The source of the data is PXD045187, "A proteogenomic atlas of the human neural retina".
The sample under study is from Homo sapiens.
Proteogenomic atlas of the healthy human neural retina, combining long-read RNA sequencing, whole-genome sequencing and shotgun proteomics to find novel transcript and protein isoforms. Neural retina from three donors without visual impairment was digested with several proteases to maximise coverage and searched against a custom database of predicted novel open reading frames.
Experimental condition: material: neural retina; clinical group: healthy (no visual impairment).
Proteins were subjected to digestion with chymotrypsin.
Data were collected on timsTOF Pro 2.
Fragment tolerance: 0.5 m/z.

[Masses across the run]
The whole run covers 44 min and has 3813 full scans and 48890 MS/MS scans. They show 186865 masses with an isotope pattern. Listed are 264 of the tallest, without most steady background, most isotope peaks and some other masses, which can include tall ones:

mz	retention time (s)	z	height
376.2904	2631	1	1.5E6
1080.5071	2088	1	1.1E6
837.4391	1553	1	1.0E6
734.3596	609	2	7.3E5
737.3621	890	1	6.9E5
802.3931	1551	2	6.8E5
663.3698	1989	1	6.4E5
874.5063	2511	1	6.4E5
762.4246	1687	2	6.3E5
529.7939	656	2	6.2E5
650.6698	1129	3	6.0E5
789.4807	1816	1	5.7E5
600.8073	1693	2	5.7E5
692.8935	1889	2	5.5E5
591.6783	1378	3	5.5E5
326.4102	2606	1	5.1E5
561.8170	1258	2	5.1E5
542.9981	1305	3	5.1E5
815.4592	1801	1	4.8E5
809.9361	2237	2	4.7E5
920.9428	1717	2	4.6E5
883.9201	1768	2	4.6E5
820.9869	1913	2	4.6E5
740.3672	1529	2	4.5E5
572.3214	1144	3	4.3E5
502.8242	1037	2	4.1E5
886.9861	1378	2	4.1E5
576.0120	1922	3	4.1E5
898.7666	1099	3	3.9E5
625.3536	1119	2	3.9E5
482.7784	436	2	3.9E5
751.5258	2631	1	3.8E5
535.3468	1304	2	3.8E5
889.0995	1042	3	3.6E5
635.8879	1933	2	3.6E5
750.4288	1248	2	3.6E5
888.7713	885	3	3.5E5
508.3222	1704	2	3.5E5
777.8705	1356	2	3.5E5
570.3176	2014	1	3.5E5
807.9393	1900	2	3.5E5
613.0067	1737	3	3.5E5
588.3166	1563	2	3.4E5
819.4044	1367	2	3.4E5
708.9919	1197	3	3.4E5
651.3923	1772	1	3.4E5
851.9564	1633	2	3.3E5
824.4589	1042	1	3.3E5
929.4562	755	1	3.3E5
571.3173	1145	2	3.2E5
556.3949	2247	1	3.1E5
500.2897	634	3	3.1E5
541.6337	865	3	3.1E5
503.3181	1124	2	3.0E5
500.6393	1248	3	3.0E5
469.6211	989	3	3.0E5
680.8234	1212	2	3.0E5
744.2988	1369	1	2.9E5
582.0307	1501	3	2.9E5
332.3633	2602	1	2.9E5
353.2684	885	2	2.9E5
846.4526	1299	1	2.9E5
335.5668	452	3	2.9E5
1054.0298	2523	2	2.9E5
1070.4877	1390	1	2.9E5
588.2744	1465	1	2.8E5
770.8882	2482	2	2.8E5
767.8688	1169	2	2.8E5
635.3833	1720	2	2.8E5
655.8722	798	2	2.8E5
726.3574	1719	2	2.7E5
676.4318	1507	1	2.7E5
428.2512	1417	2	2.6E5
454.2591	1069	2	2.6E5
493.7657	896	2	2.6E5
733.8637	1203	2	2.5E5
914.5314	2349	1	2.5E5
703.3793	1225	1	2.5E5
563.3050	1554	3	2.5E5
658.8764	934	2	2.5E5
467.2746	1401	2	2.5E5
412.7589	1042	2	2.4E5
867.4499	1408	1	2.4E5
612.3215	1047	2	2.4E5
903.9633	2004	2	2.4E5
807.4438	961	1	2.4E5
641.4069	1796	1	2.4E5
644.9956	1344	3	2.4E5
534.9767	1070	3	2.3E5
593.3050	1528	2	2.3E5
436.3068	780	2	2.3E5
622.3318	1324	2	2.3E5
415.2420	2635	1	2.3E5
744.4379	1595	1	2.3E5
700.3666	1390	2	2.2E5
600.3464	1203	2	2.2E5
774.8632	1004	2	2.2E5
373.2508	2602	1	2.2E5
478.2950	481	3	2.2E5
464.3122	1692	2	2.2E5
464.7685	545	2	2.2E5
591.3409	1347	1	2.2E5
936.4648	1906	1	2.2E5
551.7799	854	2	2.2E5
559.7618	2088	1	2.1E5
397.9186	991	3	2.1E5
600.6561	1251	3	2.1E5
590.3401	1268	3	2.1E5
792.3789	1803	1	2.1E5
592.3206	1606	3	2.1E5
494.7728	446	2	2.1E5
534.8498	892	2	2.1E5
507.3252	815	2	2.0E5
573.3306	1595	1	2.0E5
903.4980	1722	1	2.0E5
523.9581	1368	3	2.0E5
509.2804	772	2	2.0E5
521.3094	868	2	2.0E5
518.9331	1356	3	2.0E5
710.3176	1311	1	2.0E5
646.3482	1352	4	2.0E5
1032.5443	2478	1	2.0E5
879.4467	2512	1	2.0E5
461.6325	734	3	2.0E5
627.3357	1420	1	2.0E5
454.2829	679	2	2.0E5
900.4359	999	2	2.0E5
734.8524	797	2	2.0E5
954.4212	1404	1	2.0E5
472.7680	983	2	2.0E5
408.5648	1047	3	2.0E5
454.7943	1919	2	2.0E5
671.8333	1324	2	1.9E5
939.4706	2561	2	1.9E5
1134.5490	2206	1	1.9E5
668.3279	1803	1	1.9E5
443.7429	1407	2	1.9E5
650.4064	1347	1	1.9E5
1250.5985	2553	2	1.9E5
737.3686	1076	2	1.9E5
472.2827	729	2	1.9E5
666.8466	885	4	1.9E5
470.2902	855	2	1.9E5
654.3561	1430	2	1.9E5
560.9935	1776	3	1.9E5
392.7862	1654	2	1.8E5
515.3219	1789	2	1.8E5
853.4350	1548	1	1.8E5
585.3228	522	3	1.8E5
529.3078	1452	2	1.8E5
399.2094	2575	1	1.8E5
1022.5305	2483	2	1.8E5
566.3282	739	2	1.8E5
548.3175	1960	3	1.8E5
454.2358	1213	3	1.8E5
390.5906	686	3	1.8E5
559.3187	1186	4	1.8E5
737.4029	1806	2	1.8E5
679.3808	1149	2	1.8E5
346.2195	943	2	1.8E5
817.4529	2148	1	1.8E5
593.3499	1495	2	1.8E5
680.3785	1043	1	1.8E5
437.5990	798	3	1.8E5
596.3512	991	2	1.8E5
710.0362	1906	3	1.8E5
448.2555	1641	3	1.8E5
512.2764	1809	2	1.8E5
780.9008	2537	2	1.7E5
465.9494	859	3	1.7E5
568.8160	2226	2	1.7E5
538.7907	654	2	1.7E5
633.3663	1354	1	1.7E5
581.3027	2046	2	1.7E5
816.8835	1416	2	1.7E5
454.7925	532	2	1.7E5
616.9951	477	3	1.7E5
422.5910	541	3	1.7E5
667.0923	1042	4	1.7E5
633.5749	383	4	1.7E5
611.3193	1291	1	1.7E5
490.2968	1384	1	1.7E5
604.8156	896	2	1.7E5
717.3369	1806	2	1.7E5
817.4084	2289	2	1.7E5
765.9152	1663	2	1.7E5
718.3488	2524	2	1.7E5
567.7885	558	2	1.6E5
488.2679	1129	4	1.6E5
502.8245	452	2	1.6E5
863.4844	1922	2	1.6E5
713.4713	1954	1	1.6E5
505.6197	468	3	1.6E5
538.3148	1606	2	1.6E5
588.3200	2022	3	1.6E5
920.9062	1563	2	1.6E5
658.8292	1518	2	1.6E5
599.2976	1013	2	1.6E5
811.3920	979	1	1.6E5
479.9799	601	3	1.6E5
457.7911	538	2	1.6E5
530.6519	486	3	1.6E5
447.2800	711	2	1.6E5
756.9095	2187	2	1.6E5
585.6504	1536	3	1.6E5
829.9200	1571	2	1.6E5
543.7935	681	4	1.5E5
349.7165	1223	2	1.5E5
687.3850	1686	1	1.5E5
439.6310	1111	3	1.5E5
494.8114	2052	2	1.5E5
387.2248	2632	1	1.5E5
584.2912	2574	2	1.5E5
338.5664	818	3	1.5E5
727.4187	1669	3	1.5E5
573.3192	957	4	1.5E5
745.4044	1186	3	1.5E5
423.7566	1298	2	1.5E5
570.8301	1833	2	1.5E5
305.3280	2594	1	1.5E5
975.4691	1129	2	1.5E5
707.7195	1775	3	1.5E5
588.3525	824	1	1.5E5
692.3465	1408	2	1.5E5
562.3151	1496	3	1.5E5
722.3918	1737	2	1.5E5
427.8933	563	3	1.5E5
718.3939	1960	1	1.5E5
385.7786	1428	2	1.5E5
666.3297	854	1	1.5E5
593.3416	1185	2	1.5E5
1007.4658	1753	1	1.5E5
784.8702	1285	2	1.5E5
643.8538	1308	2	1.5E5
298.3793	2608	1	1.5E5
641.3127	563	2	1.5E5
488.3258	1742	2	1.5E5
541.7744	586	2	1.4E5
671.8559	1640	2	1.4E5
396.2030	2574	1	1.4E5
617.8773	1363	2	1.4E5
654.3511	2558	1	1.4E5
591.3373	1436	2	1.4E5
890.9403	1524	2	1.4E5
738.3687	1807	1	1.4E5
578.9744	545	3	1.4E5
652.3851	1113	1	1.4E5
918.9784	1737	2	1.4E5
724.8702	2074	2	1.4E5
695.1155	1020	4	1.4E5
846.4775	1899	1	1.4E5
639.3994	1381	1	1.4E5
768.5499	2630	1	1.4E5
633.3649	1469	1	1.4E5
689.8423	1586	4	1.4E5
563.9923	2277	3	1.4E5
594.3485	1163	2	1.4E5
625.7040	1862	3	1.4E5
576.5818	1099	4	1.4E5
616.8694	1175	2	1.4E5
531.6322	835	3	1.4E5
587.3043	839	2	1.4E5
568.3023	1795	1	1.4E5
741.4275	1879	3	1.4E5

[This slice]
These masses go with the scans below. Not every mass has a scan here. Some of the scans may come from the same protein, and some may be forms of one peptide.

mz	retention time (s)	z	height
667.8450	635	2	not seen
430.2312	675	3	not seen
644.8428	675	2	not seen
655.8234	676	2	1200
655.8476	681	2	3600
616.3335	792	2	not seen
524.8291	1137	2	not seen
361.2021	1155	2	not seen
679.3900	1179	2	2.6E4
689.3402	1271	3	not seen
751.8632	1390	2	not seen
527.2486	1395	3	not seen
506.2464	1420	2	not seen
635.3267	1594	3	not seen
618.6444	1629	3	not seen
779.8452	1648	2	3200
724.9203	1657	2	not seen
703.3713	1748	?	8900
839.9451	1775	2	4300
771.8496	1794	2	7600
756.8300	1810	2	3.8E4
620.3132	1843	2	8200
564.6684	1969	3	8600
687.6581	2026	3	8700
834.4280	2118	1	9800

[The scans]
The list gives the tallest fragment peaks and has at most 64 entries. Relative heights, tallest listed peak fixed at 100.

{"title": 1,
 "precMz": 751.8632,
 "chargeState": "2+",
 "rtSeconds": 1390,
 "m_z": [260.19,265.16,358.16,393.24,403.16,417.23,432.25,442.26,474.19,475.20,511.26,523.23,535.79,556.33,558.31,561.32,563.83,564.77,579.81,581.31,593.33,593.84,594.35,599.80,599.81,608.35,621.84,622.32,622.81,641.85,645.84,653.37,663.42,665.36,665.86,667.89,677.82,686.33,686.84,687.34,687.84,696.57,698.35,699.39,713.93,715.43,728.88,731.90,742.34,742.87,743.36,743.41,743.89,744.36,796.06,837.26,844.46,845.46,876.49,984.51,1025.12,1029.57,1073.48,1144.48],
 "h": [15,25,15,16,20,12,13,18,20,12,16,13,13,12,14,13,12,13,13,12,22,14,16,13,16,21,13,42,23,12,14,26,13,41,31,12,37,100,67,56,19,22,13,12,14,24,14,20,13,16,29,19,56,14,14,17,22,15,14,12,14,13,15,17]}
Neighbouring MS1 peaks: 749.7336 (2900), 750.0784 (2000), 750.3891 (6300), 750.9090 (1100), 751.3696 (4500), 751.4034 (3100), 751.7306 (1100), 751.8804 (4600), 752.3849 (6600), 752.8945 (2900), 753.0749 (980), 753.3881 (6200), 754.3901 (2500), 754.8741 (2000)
Peak labels:
- 260.19: y2 +QL
- 715.43: y6
- 844.46: y7 +E
- 1029.57: y9 +GK
- 665.36: y12^2+ +DNA
- 403.16: b3 +(+42.01)-MDN
- 474.19: b4 +A
- 1073.48: b9
- 1144.48: b10 +A
- 622.32: b11^2+ +V
- 686.33: b12^2+ +Q
- 698.35: y6-NH3
- 742.87: precursor-H2O^2+
- 845.46: y7 isotope
Interpretation: (+42.01)-MDNAGKEREAVQL 0.99
Protein: Beta-soluble NSF attachment protein (NAPB, Q9H115)

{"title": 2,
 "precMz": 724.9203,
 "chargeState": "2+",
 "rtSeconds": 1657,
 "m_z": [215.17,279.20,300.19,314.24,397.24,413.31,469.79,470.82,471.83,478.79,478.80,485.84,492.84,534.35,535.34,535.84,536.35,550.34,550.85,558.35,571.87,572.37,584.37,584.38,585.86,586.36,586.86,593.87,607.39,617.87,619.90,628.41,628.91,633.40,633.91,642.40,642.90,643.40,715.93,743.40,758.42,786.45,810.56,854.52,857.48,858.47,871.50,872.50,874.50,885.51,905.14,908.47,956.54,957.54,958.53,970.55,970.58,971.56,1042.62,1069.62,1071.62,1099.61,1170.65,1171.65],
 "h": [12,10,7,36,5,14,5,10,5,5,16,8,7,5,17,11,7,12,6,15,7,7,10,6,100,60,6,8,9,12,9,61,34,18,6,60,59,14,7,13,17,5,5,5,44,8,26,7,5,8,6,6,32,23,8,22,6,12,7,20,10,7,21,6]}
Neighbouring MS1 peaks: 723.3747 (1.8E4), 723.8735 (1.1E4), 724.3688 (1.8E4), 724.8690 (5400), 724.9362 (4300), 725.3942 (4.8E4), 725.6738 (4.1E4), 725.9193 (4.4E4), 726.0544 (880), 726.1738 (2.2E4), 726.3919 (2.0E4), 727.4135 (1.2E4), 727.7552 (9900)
Peak labels:
- 279.20: y2 +IF
- 908.47: y8
- 617.87: y11^2+ +VVK
- 215.17: b2 +TL
- 314.24: b3 +V
- 413.31: b4 +V
- 871.50: b8
- 970.55: b9 +V
- 485.84: b9^2+
- 1099.61: b10 +E
- 550.34: b10^2+
- 1170.65: b11 +A
- 585.86: b11^2+
- 642.40: b12^2+ +I
- 854.52: b8-NH3
- 1071.62: a10
- 715.93: precursor-H2O^2+
- 872.50: b8 isotope
- 1171.65: b11 isotope
Interpretation: TLVVKKSDVEAIF 0.99
Protein: Heterogeneous nuclear ribonucleoproteins C1/C2 (HNRNPC, P07910) (or a close relative)

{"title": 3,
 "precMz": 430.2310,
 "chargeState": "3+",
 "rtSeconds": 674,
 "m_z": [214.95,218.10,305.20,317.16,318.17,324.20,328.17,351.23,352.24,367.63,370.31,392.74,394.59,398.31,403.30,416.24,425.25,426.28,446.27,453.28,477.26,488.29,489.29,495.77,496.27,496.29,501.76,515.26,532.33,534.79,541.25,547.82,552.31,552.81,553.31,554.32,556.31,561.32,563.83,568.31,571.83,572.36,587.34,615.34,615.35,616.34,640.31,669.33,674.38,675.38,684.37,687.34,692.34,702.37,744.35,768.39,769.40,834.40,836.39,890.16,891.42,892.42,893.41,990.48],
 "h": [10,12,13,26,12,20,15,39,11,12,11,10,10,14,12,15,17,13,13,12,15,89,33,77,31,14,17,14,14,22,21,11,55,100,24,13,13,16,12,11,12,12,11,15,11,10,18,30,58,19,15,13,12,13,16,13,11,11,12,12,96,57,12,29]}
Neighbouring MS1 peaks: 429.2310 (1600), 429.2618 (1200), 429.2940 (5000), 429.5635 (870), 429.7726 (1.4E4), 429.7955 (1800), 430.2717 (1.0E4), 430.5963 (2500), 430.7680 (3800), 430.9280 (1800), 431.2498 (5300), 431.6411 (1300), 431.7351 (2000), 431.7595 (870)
Peak labels:
- 351.23: y3 +KGF
- 488.29: y4 +H
- 587.34: y5 +V
- 674.38: y6 +S
- 834.40: y7 +C(+57.02)
- 891.42: y8 +G
- 446.27: y8^2+
- 990.48: y9 +V
- 495.77: y9^2+
- 552.31: y10^2+ +I
- 398.31: b4
- 615.34: b6 +GC(+57.02)
- 702.37: b7 +S
- 684.37: b7-H2O
- 370.31: a4
- 352.24: y3 isotope
- 489.29: y4 isotope
- 675.38: y6 isotope
- 892.42: y8 isotope
Interpretation: GKIVGC(+57.02)SVHKGF 0.99
Protein: Heterogeneous nuclear ribonucleoproteins C1/C2 (HNRNPC, P07910)

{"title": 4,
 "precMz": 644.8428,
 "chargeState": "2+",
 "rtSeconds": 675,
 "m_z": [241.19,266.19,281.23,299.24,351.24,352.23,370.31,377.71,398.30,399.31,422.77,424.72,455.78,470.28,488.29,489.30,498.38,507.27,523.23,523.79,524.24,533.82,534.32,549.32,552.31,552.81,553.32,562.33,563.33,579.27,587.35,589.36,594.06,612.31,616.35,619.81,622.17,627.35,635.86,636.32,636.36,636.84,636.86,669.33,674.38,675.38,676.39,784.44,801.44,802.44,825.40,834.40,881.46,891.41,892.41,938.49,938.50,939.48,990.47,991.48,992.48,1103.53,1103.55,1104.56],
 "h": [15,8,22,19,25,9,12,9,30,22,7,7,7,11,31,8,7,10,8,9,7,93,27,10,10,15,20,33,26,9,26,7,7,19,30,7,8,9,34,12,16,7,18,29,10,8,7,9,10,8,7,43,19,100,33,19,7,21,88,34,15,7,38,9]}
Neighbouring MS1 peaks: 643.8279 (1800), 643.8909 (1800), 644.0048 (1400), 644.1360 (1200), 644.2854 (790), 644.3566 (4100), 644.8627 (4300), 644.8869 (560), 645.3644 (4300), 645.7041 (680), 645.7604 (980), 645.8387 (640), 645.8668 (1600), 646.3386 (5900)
Same neutral mass as scan 3, in a different charge state and at about the same time. The peaks in common include scan 3's y3, y4, y5, y6, y7, y8, y9 and y10^2+.
Peak labels:
- 351.24: y3 +KGF
- 488.29: y4 +H
- 587.35: y5 +V
- 674.38: y6 +S
- 834.40: y7 +C(+57.02)
- 891.41: y8 +G
- 990.47: y9 +V
- 1103.55: y10 +I
- 552.31: y10^2+
- 616.35: y11^2+ +K
- 299.24: b3 +GKI
- 398.30: b4 +V
- 801.44: b8
- 938.49: b9 +H
- 533.82: b10^2+ +K
- 562.33: b11^2+ +G
- 470.28: y4-H2O
- 281.23: b3-H2O
- 784.44: b8-NH3
- 370.31: a4
- 635.86: precursor-H2O^2+
- 489.30: y4 isotope
- 892.41: y8 isotope
- 991.48: y9 isotope
- 1104.56: y10 isotope
Interpretation: GKIVGC(+57.02)SVHKGF 0.99
Protein: Heterogeneous nuclear ribonucleoproteins C1/C2 (HNRNPC, P07910)

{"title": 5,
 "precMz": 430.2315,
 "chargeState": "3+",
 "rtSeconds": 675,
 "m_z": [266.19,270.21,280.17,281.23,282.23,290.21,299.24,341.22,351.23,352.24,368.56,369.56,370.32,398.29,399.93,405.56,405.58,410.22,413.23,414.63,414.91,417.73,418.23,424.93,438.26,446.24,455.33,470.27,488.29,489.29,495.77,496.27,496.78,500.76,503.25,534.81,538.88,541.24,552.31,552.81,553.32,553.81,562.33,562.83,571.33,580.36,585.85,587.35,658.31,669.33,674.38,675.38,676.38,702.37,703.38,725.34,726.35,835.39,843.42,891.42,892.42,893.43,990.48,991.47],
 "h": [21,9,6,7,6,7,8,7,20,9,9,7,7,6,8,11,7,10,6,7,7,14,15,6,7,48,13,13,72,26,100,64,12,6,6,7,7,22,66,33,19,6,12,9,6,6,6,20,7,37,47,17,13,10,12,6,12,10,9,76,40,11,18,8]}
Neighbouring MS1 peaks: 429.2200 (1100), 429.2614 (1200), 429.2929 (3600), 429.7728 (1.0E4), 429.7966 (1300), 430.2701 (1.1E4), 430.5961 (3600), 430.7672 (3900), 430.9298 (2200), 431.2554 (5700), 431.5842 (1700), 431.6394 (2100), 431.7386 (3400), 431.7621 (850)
The same precursor as scan 3 and at about the same time. Recurring here: scan 3's y4, y5, y6, y8, y8^2+, y9, y9^2+ and y10^2+.
Peak labels:
- 351.23: y3 +KGF
- 488.29: y4 +H
- 587.35: y5 +V
- 674.38: y6 +S
- 417.73: y7^2+ +C(+57.02)
- 891.42: y8 +G
- 446.24: y8^2+
- 990.48: y9 +V
- 495.77: y9^2+
- 552.31: y10^2+ +I
- 299.24: b3 +GKI
- 398.29: b4 +V
- 455.33: b5 +G
- 702.37: b7 +C(+57.02)S
- 562.33: b11^2+
- 281.23: b3-H2O
- 438.26: b5-NH3
- 489.29: y4 isotope
- 675.38: y6 isotope
- 892.42: y8 isotope
- 991.47: y9 isotope
Interpretation: GKIVGC(+57.02)SVHKGF 0.99
Protein: Heterogeneous nuclear ribonucleoproteins C1/C2 (HNRNPC, P07910)

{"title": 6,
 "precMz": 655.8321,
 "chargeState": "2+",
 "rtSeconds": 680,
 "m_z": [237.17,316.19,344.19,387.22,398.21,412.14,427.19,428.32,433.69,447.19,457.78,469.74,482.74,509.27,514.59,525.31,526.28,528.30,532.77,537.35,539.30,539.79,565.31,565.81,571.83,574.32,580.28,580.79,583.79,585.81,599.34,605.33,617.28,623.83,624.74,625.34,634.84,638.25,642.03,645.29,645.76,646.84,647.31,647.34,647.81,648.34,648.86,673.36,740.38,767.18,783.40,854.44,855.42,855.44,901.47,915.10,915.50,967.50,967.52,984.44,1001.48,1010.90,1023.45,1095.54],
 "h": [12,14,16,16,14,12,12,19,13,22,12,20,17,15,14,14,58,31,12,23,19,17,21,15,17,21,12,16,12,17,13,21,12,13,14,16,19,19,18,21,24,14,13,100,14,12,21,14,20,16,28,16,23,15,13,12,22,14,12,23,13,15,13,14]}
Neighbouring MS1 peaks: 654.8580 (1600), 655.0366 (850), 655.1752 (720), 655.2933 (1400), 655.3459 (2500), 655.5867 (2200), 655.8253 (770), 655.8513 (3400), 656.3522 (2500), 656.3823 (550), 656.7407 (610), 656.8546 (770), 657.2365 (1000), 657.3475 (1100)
Peak labels:
- 526.28: y4
- 783.40: y6 +KE
- 854.44: y7 +A
- 967.50: y8 +L
- 1095.54: y9 +Q
- 605.33: y10^2+ +N
- 344.19: b3 +TNQ
- 528.30: b5 +LA
- 1001.48: b9
- 509.27: y4-NH3
- 984.44: b9-NH3
- 316.19: a3
- 638.25: y5-NH3 or b6-H2O
Interpretation: TNQLAKETDKY 0.99
Protein: Syntaxin-7 (STX7, O15400)

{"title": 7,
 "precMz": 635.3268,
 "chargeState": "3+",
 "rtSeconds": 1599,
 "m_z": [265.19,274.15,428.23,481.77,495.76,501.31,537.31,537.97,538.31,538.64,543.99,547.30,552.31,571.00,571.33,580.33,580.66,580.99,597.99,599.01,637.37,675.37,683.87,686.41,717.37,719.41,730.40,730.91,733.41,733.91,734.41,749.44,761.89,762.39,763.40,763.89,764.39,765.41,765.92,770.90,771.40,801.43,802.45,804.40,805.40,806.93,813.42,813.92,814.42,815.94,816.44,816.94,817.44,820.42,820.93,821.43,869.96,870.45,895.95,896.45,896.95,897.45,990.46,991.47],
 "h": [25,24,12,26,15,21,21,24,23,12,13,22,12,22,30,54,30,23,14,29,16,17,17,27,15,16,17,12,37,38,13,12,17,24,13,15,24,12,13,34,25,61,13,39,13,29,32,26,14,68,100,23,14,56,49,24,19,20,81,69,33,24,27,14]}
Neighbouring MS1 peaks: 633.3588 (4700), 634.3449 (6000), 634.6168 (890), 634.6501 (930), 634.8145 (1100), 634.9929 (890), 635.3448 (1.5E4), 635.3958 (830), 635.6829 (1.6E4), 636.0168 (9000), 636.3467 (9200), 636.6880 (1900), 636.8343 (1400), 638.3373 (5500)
Peak labels:
- 265.19: y2 +VF
- 501.31: y4 +HV
- 686.41: y6 +GK
- 801.43: y7 +D
- 815.94: y14^2+
- 895.95: y15^2+ +C(+57.02)
- 274.15: b2 +IC(+57.02)
- 675.37: b6
- 804.40: b7 +E
- 990.46: b8 +W
- 495.76: b8^2+
- 552.31: b9^2+ +L
- 770.90: b13^2+
- 820.42: b14^2+ +V
- 869.96: b15^2+ +V
- 580.33: b15^3+
- 428.23: b4-H2O
- 761.89: b13-H2O^2+
- 802.45: y7 isotope
- 805.40: b7 isotope
- 991.47: b8 isotope
Interpretation: IC(+57.02)TAKTEWLDGKHVVF 0.99
Protein: Peptidyl-prolyl cis-trans isomerase A (PPIA, P62937)

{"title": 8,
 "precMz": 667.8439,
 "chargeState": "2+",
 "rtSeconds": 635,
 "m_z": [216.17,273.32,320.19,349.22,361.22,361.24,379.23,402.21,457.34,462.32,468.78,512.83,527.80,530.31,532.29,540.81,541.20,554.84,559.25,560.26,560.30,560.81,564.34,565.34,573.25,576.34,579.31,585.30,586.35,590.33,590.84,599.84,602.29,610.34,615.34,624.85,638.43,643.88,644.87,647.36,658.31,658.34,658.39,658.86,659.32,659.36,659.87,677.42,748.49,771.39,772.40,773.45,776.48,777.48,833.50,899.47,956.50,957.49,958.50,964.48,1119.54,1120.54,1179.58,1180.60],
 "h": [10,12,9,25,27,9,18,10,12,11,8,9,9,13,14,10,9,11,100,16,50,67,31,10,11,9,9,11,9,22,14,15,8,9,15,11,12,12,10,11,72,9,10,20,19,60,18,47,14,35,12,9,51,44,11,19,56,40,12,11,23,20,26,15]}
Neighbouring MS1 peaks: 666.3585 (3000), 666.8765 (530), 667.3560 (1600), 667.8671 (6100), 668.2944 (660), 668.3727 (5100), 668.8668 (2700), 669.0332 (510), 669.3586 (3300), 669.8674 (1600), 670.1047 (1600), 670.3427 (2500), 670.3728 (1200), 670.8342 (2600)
Peak labels:
- 559.25: y5
- 658.31: y6 +V
- 771.39: y7 +I
- 899.47: y8 +K
- 956.50: y9 +G
- 1119.54: y10 +Y
- 216.17: b2 +SK
- 379.23: b3 +Y
- 564.34: b5 +GK
- 677.42: b6 +I
- 776.48: b7 +V
- 833.50: b8 +G
- 1179.58: b11 +C(+57.02)SV
- 541.20: y5-H2O
- 361.22: b3-H2O
- 748.49: a7
- 658.86: precursor-H2O^2+
- 560.26: y5 isotope
- 565.34: b5 isotope
- 772.40: y7 isotope
- 957.49: y9 isotope
- 1120.54: y10 isotope
- 1180.60: b11 isotope
Interpretation: SKYGKIVGC(+57.02)SVH 0.99
Protein: Heterogeneous nuclear ribonucleoproteins C1/C2 (HNRNPC, P07910) (or a close relative)

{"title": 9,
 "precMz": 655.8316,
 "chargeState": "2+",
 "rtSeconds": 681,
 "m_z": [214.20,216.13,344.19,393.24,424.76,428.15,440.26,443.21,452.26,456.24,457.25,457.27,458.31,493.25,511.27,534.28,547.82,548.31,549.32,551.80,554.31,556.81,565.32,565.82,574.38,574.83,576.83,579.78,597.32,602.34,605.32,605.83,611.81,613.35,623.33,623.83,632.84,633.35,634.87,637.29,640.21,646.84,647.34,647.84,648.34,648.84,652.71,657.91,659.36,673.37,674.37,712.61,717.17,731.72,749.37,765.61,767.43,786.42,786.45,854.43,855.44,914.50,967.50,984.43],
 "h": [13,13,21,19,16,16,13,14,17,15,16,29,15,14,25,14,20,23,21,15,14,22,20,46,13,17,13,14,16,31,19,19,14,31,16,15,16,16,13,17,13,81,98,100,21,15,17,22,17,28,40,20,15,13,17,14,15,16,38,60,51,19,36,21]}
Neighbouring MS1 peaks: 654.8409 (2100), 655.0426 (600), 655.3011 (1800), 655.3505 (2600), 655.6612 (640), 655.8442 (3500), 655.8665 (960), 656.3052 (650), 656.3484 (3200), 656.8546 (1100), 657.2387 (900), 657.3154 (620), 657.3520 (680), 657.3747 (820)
Same precursor as scan 6 and at about the same time. Shared peaks include that scan's b3, y7, y8 and y10^2+.
Peak labels:
- 854.43: y7
- 967.50: y8 +L
- 548.31: y9^2+ +Q
- 605.32: y10^2+ +N
- 216.13: b2 +TN
- 344.19: b3 +Q
- 457.27: b4 +L
- 440.26: b4-NH3
- 511.27: b5-NH3
- 767.43: b7-H2O
- 984.43: b9-NH3
- 646.84: precursor-H2O^2+
Interpretation: TNQLAKETDKY 0.99
Protein: Syntaxin-7 (STX7, O15400)

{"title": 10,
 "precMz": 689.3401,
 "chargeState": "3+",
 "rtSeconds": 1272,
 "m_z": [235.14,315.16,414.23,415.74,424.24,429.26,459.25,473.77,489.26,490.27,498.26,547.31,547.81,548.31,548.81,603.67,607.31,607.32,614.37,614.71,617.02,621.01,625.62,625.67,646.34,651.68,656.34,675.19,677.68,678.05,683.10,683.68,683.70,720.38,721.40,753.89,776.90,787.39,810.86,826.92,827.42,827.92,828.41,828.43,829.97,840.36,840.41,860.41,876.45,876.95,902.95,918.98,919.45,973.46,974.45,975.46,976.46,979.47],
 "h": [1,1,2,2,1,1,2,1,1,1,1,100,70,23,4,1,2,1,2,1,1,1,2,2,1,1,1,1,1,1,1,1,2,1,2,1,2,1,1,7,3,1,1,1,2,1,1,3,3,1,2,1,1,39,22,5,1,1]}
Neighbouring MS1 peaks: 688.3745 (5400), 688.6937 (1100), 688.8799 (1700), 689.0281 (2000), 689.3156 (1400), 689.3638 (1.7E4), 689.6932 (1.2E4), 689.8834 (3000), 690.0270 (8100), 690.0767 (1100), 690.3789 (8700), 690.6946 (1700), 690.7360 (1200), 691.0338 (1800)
Peak labels:
- 547.31: y9^2+
- 826.92: y14^2+
- 876.45: y15^2+ +V
- 973.46: b9
- 974.45: b9 isotope
Interpretation: (+42.01)-ASNVTNKTDPRSMNSRVF 0.90
Protein: Heterogeneous nuclear ribonucleoproteins C1/C2 (HNRNPC, P07910)

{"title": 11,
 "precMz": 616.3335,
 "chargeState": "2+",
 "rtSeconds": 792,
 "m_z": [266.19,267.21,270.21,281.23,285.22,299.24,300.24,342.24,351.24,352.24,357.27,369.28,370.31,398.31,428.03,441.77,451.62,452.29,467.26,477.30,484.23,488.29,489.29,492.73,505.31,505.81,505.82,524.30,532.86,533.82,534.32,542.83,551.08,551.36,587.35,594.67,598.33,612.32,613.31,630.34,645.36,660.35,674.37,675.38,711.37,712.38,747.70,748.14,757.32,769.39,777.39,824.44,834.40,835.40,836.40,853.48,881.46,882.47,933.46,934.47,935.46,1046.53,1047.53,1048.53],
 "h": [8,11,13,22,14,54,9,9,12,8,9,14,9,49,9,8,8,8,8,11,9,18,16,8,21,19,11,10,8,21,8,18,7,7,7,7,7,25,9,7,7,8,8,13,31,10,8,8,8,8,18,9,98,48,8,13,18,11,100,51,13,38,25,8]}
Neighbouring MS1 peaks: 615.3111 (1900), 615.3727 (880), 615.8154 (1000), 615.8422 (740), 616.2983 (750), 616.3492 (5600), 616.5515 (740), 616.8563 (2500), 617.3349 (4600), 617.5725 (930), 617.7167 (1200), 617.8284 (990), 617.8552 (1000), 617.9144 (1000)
Against scan 4, this peptide measures about 57.02 Da lighter. Shared peaks include that scan's b3, b4, y3, y4, y5 and y6. Shifted by that mass: scan 4's b9 to 881.46, y7 to 777.39, y8 to 834.40, y9 to 933.46, y10 to 1046.53.
Peak labels:
- 351.24: y3 +KGF
- 488.29: y4 +H
- 587.35: y5 +V
- 674.37: y6 +S
- 777.39: y7 +C
- 834.40: y8 +G
- 933.46: y9 +V
- 467.26: y9^2+
- 1046.53: y10 +I
- 299.24: b3 +GKI
- 398.31: b4 +V
- 645.36: b7 +GCS
- 881.46: b9 +VH
- 281.23: b3-H2O
- 853.48: a9
- 835.40: y8 isotope
- 882.47: b9 isotope
- 934.47: y9 isotope
- 1047.53: y10 isotope
Interpretation: GKIVGCSVHKGF 0.99
Protein: Heterogeneous nuclear ribonucleoproteins C1/C2 (HNRNPC, P07910)

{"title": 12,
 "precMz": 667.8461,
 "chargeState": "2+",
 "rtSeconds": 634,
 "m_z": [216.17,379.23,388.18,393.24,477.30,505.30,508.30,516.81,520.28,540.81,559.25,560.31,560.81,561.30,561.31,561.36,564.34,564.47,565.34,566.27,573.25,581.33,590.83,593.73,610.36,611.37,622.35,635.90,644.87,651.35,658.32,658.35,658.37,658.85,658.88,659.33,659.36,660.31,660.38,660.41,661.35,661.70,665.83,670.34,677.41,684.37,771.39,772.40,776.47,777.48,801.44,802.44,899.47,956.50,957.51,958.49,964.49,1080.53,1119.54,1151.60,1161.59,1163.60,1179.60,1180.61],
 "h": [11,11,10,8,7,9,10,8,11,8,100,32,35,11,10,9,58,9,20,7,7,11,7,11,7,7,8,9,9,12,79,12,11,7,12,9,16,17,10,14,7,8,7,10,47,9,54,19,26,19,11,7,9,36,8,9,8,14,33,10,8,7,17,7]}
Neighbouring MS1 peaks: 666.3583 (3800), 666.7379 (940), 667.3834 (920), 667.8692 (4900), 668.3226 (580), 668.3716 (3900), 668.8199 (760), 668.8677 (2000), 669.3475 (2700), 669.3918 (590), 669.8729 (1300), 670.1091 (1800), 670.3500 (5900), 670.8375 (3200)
Same precursor as scan 8 and at about the same time. Shared peaks include scan 8's b7, b11, y5, y6, y7, y8, y9 and y10.
Peak labels:
- 559.25: y5
- 658.32: y6 +V
- 771.39: y7 +I
- 899.47: y8 +K
- 956.50: y9 +G
- 1119.54: y10 +Y
- 216.17: b2 +SK
- 379.23: b3 +Y
- 564.34: b5 +GK
- 677.41: b6 +I
- 776.47: b7 +V
- 1080.53: b10 +GC(+57.02)S
- 540.81: b10^2+
- 1179.60: b11 +V
- 660.31: b6-NH3
- 1161.59: b11-H2O
- 1151.60: a11
- 658.88: precursor-H2O^2+
- 560.31: y5 isotope
- 772.40: y7 isotope
- 957.51: y9 isotope
- 1180.61: b11 isotope
Interpretation: SKYGKIVGC(+57.02)SVH 0.99
Protein: Heterogeneous nuclear ribonucleoproteins C1/C2 (HNRNPC, P07910) (or a close relative)

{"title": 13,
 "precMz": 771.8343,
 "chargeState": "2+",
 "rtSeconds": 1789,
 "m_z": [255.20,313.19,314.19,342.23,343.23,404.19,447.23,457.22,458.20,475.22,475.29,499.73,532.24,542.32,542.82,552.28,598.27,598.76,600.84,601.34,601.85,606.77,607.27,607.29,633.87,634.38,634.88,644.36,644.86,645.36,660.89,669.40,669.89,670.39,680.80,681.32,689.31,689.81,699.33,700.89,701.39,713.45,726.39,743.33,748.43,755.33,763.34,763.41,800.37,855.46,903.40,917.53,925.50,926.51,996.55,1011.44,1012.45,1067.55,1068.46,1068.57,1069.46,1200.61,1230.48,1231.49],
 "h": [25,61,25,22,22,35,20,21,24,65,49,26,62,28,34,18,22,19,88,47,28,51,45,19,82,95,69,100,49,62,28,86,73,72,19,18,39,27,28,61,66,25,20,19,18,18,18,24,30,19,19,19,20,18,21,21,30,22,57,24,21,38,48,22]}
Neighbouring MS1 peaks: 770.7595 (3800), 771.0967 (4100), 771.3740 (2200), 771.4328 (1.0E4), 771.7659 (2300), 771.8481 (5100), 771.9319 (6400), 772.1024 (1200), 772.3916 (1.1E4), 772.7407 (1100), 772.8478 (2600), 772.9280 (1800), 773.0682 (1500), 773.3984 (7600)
Peak labels:
- 313.19: y2 +FF
- 699.33: y6
- 800.37: y7 +T
- 1011.44: y9 +PN
- 1068.46: y10 +G
- 404.19: b4
- 475.22: b5 +A
- 532.24: b6 +G
- 743.33: b8 +PN
- 1230.48: b13
- 681.32: y6-H2O
- 457.22: b5-H2O
- 458.20: b5-NH3
- 726.39: b8-NH3
- 447.23: a5
- 1231.49: b13 isotope
Interpretation: SMANAGPNTNGSQFF 0.90
Protein: Peptidyl-prolyl cis-trans isomerase A (PPIA, P62937) (or a close relative)

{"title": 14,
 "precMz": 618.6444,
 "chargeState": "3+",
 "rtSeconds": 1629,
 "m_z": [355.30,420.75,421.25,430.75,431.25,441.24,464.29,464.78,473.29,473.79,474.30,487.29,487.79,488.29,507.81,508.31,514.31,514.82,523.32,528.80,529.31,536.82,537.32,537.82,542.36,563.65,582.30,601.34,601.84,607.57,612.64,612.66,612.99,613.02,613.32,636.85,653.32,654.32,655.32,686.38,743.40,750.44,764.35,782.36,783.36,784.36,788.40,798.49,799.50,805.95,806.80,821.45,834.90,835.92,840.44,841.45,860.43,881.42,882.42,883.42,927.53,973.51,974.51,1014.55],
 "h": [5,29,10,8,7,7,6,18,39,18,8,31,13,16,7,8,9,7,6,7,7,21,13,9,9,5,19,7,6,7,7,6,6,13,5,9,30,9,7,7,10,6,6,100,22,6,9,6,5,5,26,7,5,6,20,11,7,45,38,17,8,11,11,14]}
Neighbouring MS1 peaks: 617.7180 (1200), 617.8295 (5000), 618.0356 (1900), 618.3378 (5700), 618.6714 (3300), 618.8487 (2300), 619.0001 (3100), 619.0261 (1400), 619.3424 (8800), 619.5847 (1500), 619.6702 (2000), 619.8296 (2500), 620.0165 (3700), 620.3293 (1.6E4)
Peak labels:
- 582.30: y4
- 653.32: y5 +A
- 782.36: y6 +E
- 881.42: y7 +V
- 441.24: y7^2+
- 834.90: y14^2+
- 542.36: b5
- 860.43: b8 +GM(+15.99)N
- 430.75: b8^2+
- 973.51: b9 +I
- 487.29: b9^2+
- 536.82: b10^2+ +V
- 601.34: b11^2+ +E
- 636.85: b12^2+ +A
- 764.35: y6-H2O
- 514.31: a5
- 654.32: y5 isotope
- 783.36: y6 isotope
Interpretation: GKVKEGM(+15.99)NIVEAMERF 0.90
Protein: Peptidyl-prolyl cis-trans isomerase A (PPIA, P62937)

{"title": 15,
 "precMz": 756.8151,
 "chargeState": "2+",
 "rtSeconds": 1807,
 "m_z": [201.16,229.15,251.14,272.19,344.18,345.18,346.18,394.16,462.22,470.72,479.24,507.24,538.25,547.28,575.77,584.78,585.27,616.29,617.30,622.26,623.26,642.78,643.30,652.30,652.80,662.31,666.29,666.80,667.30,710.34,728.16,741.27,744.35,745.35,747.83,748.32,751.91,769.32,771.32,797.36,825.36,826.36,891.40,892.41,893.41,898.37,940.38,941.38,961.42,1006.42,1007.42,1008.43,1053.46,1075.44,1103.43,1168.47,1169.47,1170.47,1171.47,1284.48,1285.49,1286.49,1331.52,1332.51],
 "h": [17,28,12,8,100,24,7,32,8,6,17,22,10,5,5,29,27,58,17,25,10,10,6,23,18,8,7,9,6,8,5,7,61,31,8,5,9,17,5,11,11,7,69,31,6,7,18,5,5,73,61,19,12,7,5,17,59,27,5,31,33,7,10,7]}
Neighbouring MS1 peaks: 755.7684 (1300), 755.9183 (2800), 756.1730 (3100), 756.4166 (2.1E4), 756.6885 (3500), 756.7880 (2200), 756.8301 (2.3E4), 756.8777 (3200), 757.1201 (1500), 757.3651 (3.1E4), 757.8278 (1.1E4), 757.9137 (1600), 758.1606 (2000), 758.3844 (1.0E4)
Peak labels:
- 345.18: y2 +YY
- 616.29: y4 +RD
- 744.35: y5 +Q
- 891.40: y6 +F
- 1006.42: y7 +D
- 1169.47: y8 +Y
- 1284.48: y9 +D
- 642.78: y9^2+
- 229.15: b2 +DL
- 344.18: b3 +D
- 507.24: b4 +Y
- 622.26: b5 +D
- 769.32: b6 +F
- 1053.46: b8 +QR
- 1168.47: b9 +D
- 584.78: b9^2+
- 1331.52: b10 +Y
- 666.29: b10^2+
- 201.16: a2
- 479.24: a4
- 741.27: a6
- 747.83: precursor-H2O^2+
- 617.30: y4 isotope
- 623.26: b5 isotope
- 745.35: y5 isotope
- 892.41: y6 isotope
- 1170.47: y8 isotope
- 1332.51: b10 isotope
Interpretation: DLDYDFQRDYY 0.99
Protein: Heterogeneous nuclear ribonucleoproteins C1/C2 (HNRNPC, P07910)

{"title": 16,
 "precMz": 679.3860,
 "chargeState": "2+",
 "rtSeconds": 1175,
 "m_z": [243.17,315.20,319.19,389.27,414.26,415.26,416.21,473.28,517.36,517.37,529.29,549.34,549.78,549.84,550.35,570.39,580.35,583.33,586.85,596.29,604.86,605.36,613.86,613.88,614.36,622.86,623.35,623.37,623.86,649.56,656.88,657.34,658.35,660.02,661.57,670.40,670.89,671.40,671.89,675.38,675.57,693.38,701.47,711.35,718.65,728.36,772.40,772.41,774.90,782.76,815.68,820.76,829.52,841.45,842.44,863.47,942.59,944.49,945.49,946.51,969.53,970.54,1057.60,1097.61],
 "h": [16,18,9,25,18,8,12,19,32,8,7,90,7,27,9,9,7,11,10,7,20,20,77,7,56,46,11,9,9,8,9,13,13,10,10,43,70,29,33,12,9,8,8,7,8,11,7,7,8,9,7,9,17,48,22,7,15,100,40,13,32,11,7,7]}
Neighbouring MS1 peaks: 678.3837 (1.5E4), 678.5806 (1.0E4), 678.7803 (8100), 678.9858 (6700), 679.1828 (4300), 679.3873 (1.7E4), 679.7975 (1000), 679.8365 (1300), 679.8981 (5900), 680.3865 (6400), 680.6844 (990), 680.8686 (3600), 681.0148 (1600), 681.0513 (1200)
Peak labels:
- 389.27: y3 +KEL
- 517.36: y4 +K
- 701.47: y6 +AI
- 829.52: y7 +Q
- 942.59: y8 +L
- 1057.60: y9 +D
- 586.85: y10^2+ +D
- 416.21: b4
- 529.29: b5 +L
- 657.34: b6 +Q
- 728.36: b7 +A
- 841.45: b8 +I
- 969.53: b9 +K
- 1097.61: b10 +K
- 549.34: b10^2+
- 613.86: b11^2+ +E
- 243.17: y2-H2O
- 711.35: b7-NH3
- 670.40: precursor-H2O^2+
- 842.44: b8 isotope
- 970.54: b9 isotope
Interpretation: KGDDLQAIKKEL 0.99
Protein: Heterogeneous nuclear ribonucleoproteins C1/C2 (HNRNPC, P07910)

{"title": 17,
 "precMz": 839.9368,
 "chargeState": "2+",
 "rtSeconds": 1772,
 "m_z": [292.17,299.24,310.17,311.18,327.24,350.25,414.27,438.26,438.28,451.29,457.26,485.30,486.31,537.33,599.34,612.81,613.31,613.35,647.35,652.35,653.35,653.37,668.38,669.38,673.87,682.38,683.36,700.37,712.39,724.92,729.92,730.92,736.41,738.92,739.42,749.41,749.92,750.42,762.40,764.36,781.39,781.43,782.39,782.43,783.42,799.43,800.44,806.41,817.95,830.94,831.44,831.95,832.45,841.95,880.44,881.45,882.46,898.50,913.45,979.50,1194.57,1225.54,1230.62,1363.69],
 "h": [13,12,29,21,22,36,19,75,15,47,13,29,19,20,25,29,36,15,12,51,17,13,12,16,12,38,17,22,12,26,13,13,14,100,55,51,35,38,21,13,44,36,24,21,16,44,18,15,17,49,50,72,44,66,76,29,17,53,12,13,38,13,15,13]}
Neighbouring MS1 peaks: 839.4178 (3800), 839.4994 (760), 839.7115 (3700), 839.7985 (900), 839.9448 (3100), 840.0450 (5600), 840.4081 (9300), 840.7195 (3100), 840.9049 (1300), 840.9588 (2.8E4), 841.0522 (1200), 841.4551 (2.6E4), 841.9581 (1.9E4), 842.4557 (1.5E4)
Peak labels:
- 310.17: y2 +QY
- 438.26: y3 +K
- 537.33: y4 +V
- 652.35: y5 +D
- 781.39: y6 +E
- 880.44: y7 +V
- 979.50: y8 +V
- 1194.57: y10 +NT
- 327.24: b4
- 414.27: b5 +S
- 485.30: b6 +A
- 599.34: b7 +N
- 700.37: b8 +T
- 799.43: b9 +V
- 898.50: b10 +V
- 749.41: b15^2+
- 292.17: y2-H2O
- 764.36: y6-NH3
- 682.38: b8-H2O
- 299.24: a4
- 457.26: a6
- 830.94: precursor-H2O^2+
- 653.35: y5 isotope
- 800.44: b9 isotope
Interpretation: VGGLSANTVVEDVKQY 0.99
Protein: RNA-binding protein Musashi homolog 2 (MSI2, Q96DH6)

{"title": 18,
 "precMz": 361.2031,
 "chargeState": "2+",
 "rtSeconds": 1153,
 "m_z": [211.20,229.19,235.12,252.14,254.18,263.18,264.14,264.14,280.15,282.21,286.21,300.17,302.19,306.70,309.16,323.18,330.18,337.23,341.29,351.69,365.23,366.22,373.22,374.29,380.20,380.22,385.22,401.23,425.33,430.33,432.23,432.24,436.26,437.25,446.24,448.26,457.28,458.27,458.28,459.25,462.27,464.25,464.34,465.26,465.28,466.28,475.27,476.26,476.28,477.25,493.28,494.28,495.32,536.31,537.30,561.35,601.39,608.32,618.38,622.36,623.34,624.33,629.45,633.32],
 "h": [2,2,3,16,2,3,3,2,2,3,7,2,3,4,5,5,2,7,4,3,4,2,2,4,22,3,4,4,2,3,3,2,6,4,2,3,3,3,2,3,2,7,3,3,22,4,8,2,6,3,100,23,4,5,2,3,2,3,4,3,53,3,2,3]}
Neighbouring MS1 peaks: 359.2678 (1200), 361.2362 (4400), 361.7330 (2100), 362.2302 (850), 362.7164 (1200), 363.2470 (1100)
Peak labels:
- 229.19: y2 +PI
- 286.21: y3 +G
- 608.32: y6 +GHQ
- 436.26: b4
- 493.28: b5 +G
- 475.27: b5-H2O
- 465.28: a5
- 494.28: b5 isotope
Interpretation: IGHQGPI 0.25; HVQAGPL 0.25; GHGIAGPL 0.10

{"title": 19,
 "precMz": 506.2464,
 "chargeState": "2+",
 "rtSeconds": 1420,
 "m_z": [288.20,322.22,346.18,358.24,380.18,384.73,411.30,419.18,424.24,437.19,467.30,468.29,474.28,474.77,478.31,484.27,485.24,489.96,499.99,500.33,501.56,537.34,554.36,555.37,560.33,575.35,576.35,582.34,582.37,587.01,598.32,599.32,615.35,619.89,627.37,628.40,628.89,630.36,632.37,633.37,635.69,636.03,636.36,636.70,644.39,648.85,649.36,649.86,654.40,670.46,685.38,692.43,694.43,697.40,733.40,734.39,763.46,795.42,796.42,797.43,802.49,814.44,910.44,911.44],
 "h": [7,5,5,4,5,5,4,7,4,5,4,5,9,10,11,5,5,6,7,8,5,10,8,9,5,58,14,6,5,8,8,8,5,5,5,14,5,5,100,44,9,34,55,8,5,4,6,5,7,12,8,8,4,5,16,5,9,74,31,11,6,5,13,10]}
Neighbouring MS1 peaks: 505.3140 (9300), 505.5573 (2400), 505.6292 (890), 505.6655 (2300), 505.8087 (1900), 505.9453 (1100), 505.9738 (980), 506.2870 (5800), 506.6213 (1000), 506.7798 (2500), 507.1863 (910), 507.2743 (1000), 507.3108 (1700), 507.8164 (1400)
Peak labels:
- 322.22: y2 +RF
- 478.31: y4 +GV
- 575.35: y5 +P
- 288.20: y5^2+
- 632.37: y6 +G
- 795.42: y7 +Y
- 910.44: y8 +D
- 380.18: b3 +TDY
- 437.19: b4 +G
- 615.35: y6-NH3
- 419.18: b4-H2O
- 576.35: y5 isotope
- 633.37: y6 isotope
- 796.42: y7 isotope
Interpretation: TDYGPGVRF 0.99
Protein: F-box only protein 2 (FBXO2, Q9UK22)

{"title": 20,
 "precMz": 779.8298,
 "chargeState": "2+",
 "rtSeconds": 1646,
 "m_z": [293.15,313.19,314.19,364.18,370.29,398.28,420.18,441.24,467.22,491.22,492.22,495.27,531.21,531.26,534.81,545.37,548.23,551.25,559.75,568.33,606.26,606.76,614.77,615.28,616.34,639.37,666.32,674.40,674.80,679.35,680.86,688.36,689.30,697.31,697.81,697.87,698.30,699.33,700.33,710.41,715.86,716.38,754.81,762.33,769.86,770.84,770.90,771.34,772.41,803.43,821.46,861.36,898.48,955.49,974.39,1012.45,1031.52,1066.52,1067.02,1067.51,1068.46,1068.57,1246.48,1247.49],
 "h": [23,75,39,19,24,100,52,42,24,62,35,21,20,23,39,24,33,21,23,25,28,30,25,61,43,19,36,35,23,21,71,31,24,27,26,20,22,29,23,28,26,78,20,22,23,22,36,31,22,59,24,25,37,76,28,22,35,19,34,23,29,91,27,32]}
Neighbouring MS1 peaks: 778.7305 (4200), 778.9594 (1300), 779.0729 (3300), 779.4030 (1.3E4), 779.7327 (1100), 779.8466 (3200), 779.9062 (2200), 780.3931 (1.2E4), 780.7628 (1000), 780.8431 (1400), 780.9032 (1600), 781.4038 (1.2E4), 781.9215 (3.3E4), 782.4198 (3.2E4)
Against scan 13, this peptide measures about 15.99 Da heavier. Recurring here: that scan's y2, y6 and y10. Shifted by that mass: that scan's b4 to 420.18, b5 to 491.22, b6 to 548.23, b13 to 1246.48.
Peak labels:
- 313.19: y2 +FF
- 441.24: y3 +Q
- 699.33: y6 +NGS
- 1068.57: y10
- 420.18: b4
- 491.22: b5 +A
- 548.23: b6 +G
- 974.39: b10
- 1031.52: b11 +G
- 1246.48: b13 +SQ
- 568.33: y5-NH3
- 531.26: b6-NH3
- 770.90: precursor-H2O^2+
Interpretation: SM(+15.99)ANAGPNTNGSQFF 0.85; SMANSGPNTNGSQFF 0.15
Protein: Peptidyl-prolyl cis-trans isomerase A (PPIA, P62937) (or a close relative)

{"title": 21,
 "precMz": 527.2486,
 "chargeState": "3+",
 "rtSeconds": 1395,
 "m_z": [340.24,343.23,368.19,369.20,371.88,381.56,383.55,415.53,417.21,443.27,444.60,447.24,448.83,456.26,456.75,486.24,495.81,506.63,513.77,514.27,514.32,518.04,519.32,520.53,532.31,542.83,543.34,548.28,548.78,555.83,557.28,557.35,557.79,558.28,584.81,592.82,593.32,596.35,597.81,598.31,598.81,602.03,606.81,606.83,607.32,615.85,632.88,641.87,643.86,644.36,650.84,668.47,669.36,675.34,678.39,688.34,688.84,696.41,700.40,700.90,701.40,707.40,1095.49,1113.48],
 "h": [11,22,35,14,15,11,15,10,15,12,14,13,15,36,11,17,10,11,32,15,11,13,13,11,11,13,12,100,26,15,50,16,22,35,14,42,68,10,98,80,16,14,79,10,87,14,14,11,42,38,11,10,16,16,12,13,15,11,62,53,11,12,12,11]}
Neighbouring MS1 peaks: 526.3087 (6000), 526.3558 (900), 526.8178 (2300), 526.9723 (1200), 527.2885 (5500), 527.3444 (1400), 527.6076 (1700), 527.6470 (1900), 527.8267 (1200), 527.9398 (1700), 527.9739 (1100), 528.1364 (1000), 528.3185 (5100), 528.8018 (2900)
Peak labels:
- 368.19: y2 +YW
- 532.31: b4
- 456.26: b8^2+
- 513.77: b9^2+ +D
- 1113.48: b10 +S
- 557.28: b10^2+
- 606.81: b11^2+ +V
- 688.34: b12^2+ +Y
- 669.36: y5 or b5
Interpretation: VRFEHGGQDSVYW 0.99
Protein: F-box only protein 2 (FBXO2, Q9UK22)

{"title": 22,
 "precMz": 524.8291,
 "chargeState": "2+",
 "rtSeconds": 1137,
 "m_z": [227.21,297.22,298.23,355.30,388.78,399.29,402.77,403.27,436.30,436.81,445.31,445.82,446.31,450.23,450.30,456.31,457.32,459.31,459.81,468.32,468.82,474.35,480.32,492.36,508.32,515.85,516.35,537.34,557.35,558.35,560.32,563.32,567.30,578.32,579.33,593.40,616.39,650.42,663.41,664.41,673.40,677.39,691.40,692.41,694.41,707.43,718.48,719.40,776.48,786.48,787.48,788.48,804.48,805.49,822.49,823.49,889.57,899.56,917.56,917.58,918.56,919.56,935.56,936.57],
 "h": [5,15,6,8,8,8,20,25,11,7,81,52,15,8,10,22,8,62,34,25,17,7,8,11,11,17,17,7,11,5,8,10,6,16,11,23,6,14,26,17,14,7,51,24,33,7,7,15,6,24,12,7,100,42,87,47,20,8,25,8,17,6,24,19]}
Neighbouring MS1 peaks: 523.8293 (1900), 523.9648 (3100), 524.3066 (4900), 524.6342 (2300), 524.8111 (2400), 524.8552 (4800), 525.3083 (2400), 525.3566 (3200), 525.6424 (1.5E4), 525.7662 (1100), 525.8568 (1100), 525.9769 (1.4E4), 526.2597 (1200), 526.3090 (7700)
Peak labels:
- 399.29: y4
- 456.31: y5 +G
- 557.35: y6 +T
- 694.41: y7 +H
- 822.49: y8 +K
- 935.56: y9 +L
- 468.32: y9^2+
- 355.30: b3 +ILK
- 492.36: b4 +H
- 593.40: b5 +T
- 650.42: b6 +G
- 804.48: b8 +PG
- 917.56: b9 +I
- 474.35: b4-H2O
- 786.48: b8-H2O
- 899.56: b9-H2O
- 776.48: a8
- 889.57: a9
- 402.77: b8^2+ or y8-H2O^2+
- 459.31: b9^2+ or y9-H2O^2+
- 515.85: precursor-H2O^2+
- 457.32: y5 isotope
- 558.35: y6 isotope
- 805.49: b8 isotope
- 823.49: y8 isotope
Interpretation: ILKHTGPGIL 0.95; ILKHTGPGLL 0.05
Protein: Peptidyl-prolyl cis-trans isomerase A (PPIA, P62937) (or a close relative)

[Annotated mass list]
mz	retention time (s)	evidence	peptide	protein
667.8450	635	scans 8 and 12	SKYGKIVGC(+57.02)SVH	HNRNPC (or a close relative)
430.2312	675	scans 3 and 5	GKIVGC(+57.02)SVHKGF	HNRNPC
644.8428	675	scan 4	GKIVGC(+57.02)SVHKGF	HNRNPC
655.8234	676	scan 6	TNQLAKETDKY	STX7
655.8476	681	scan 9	TNQLAKETDKY	STX7
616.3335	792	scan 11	GKIVGCSVHKGF	HNRNPC
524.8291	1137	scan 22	ILKHTGPGIL	PPIA (or a close relative)
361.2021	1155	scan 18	IGHQGPI (only a guess)	-
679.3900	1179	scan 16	KGDDLQAIKKEL	HNRNPC
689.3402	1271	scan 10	(+42.01)-ASNVTNKTDPRSMNSRVF	HNRNPC
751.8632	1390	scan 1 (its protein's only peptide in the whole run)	(+42.01)-MDNAGKEREAVQL	NAPB (rests on one peptide)
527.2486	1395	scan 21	VRFEHGGQDSVYW	FBXO2
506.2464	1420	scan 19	TDYGPGVRF	FBXO2
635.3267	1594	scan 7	IC(+57.02)TAKTEWLDGKHVVF	PPIA
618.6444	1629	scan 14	GKVKEGM(+15.99)NIVEAMERF	PPIA
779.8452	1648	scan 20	SM(+15.99)ANAGPNTNGSQFF	PPIA (or a close relative)
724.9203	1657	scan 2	TLVVKKSDVEAIF	HNRNPC (or a close relative)
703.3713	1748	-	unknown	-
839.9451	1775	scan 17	VGGLSANTVVEDVKQY	MSI2
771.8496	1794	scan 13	SMANAGPNTNGSQFF	PPIA (or a close relative)
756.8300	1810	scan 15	DLDYDFQRDYY	HNRNPC
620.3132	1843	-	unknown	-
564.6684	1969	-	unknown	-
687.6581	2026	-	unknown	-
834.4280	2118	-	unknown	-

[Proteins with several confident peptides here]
- Scans 2, 3, 4, 5, 8, 10, 11, 12, 15 and 16: 6 peptides of Heterogeneous nuclear ribonucleoproteins C1/C2 (HNRNPC, P07910). These scans cover residues 2-19, 25-52, 123-133 and 189-200 of its 306 residues. 2 of the peptides could also come from a close relative.
- Scans 7, 13, 14, 20 and 22: 4 peptides of Peptidyl-prolyl cis-trans isomerase A (PPIA, P62937). These scans cover residues 89-145 of its 165 residues. 2 of the peptides could also come from a close relative.
- Scans 19 and 21: 2 peptides of F-box only protein 2 (FBXO2, Q9UK22). These scans cover residues 258-279 of its 296 residues.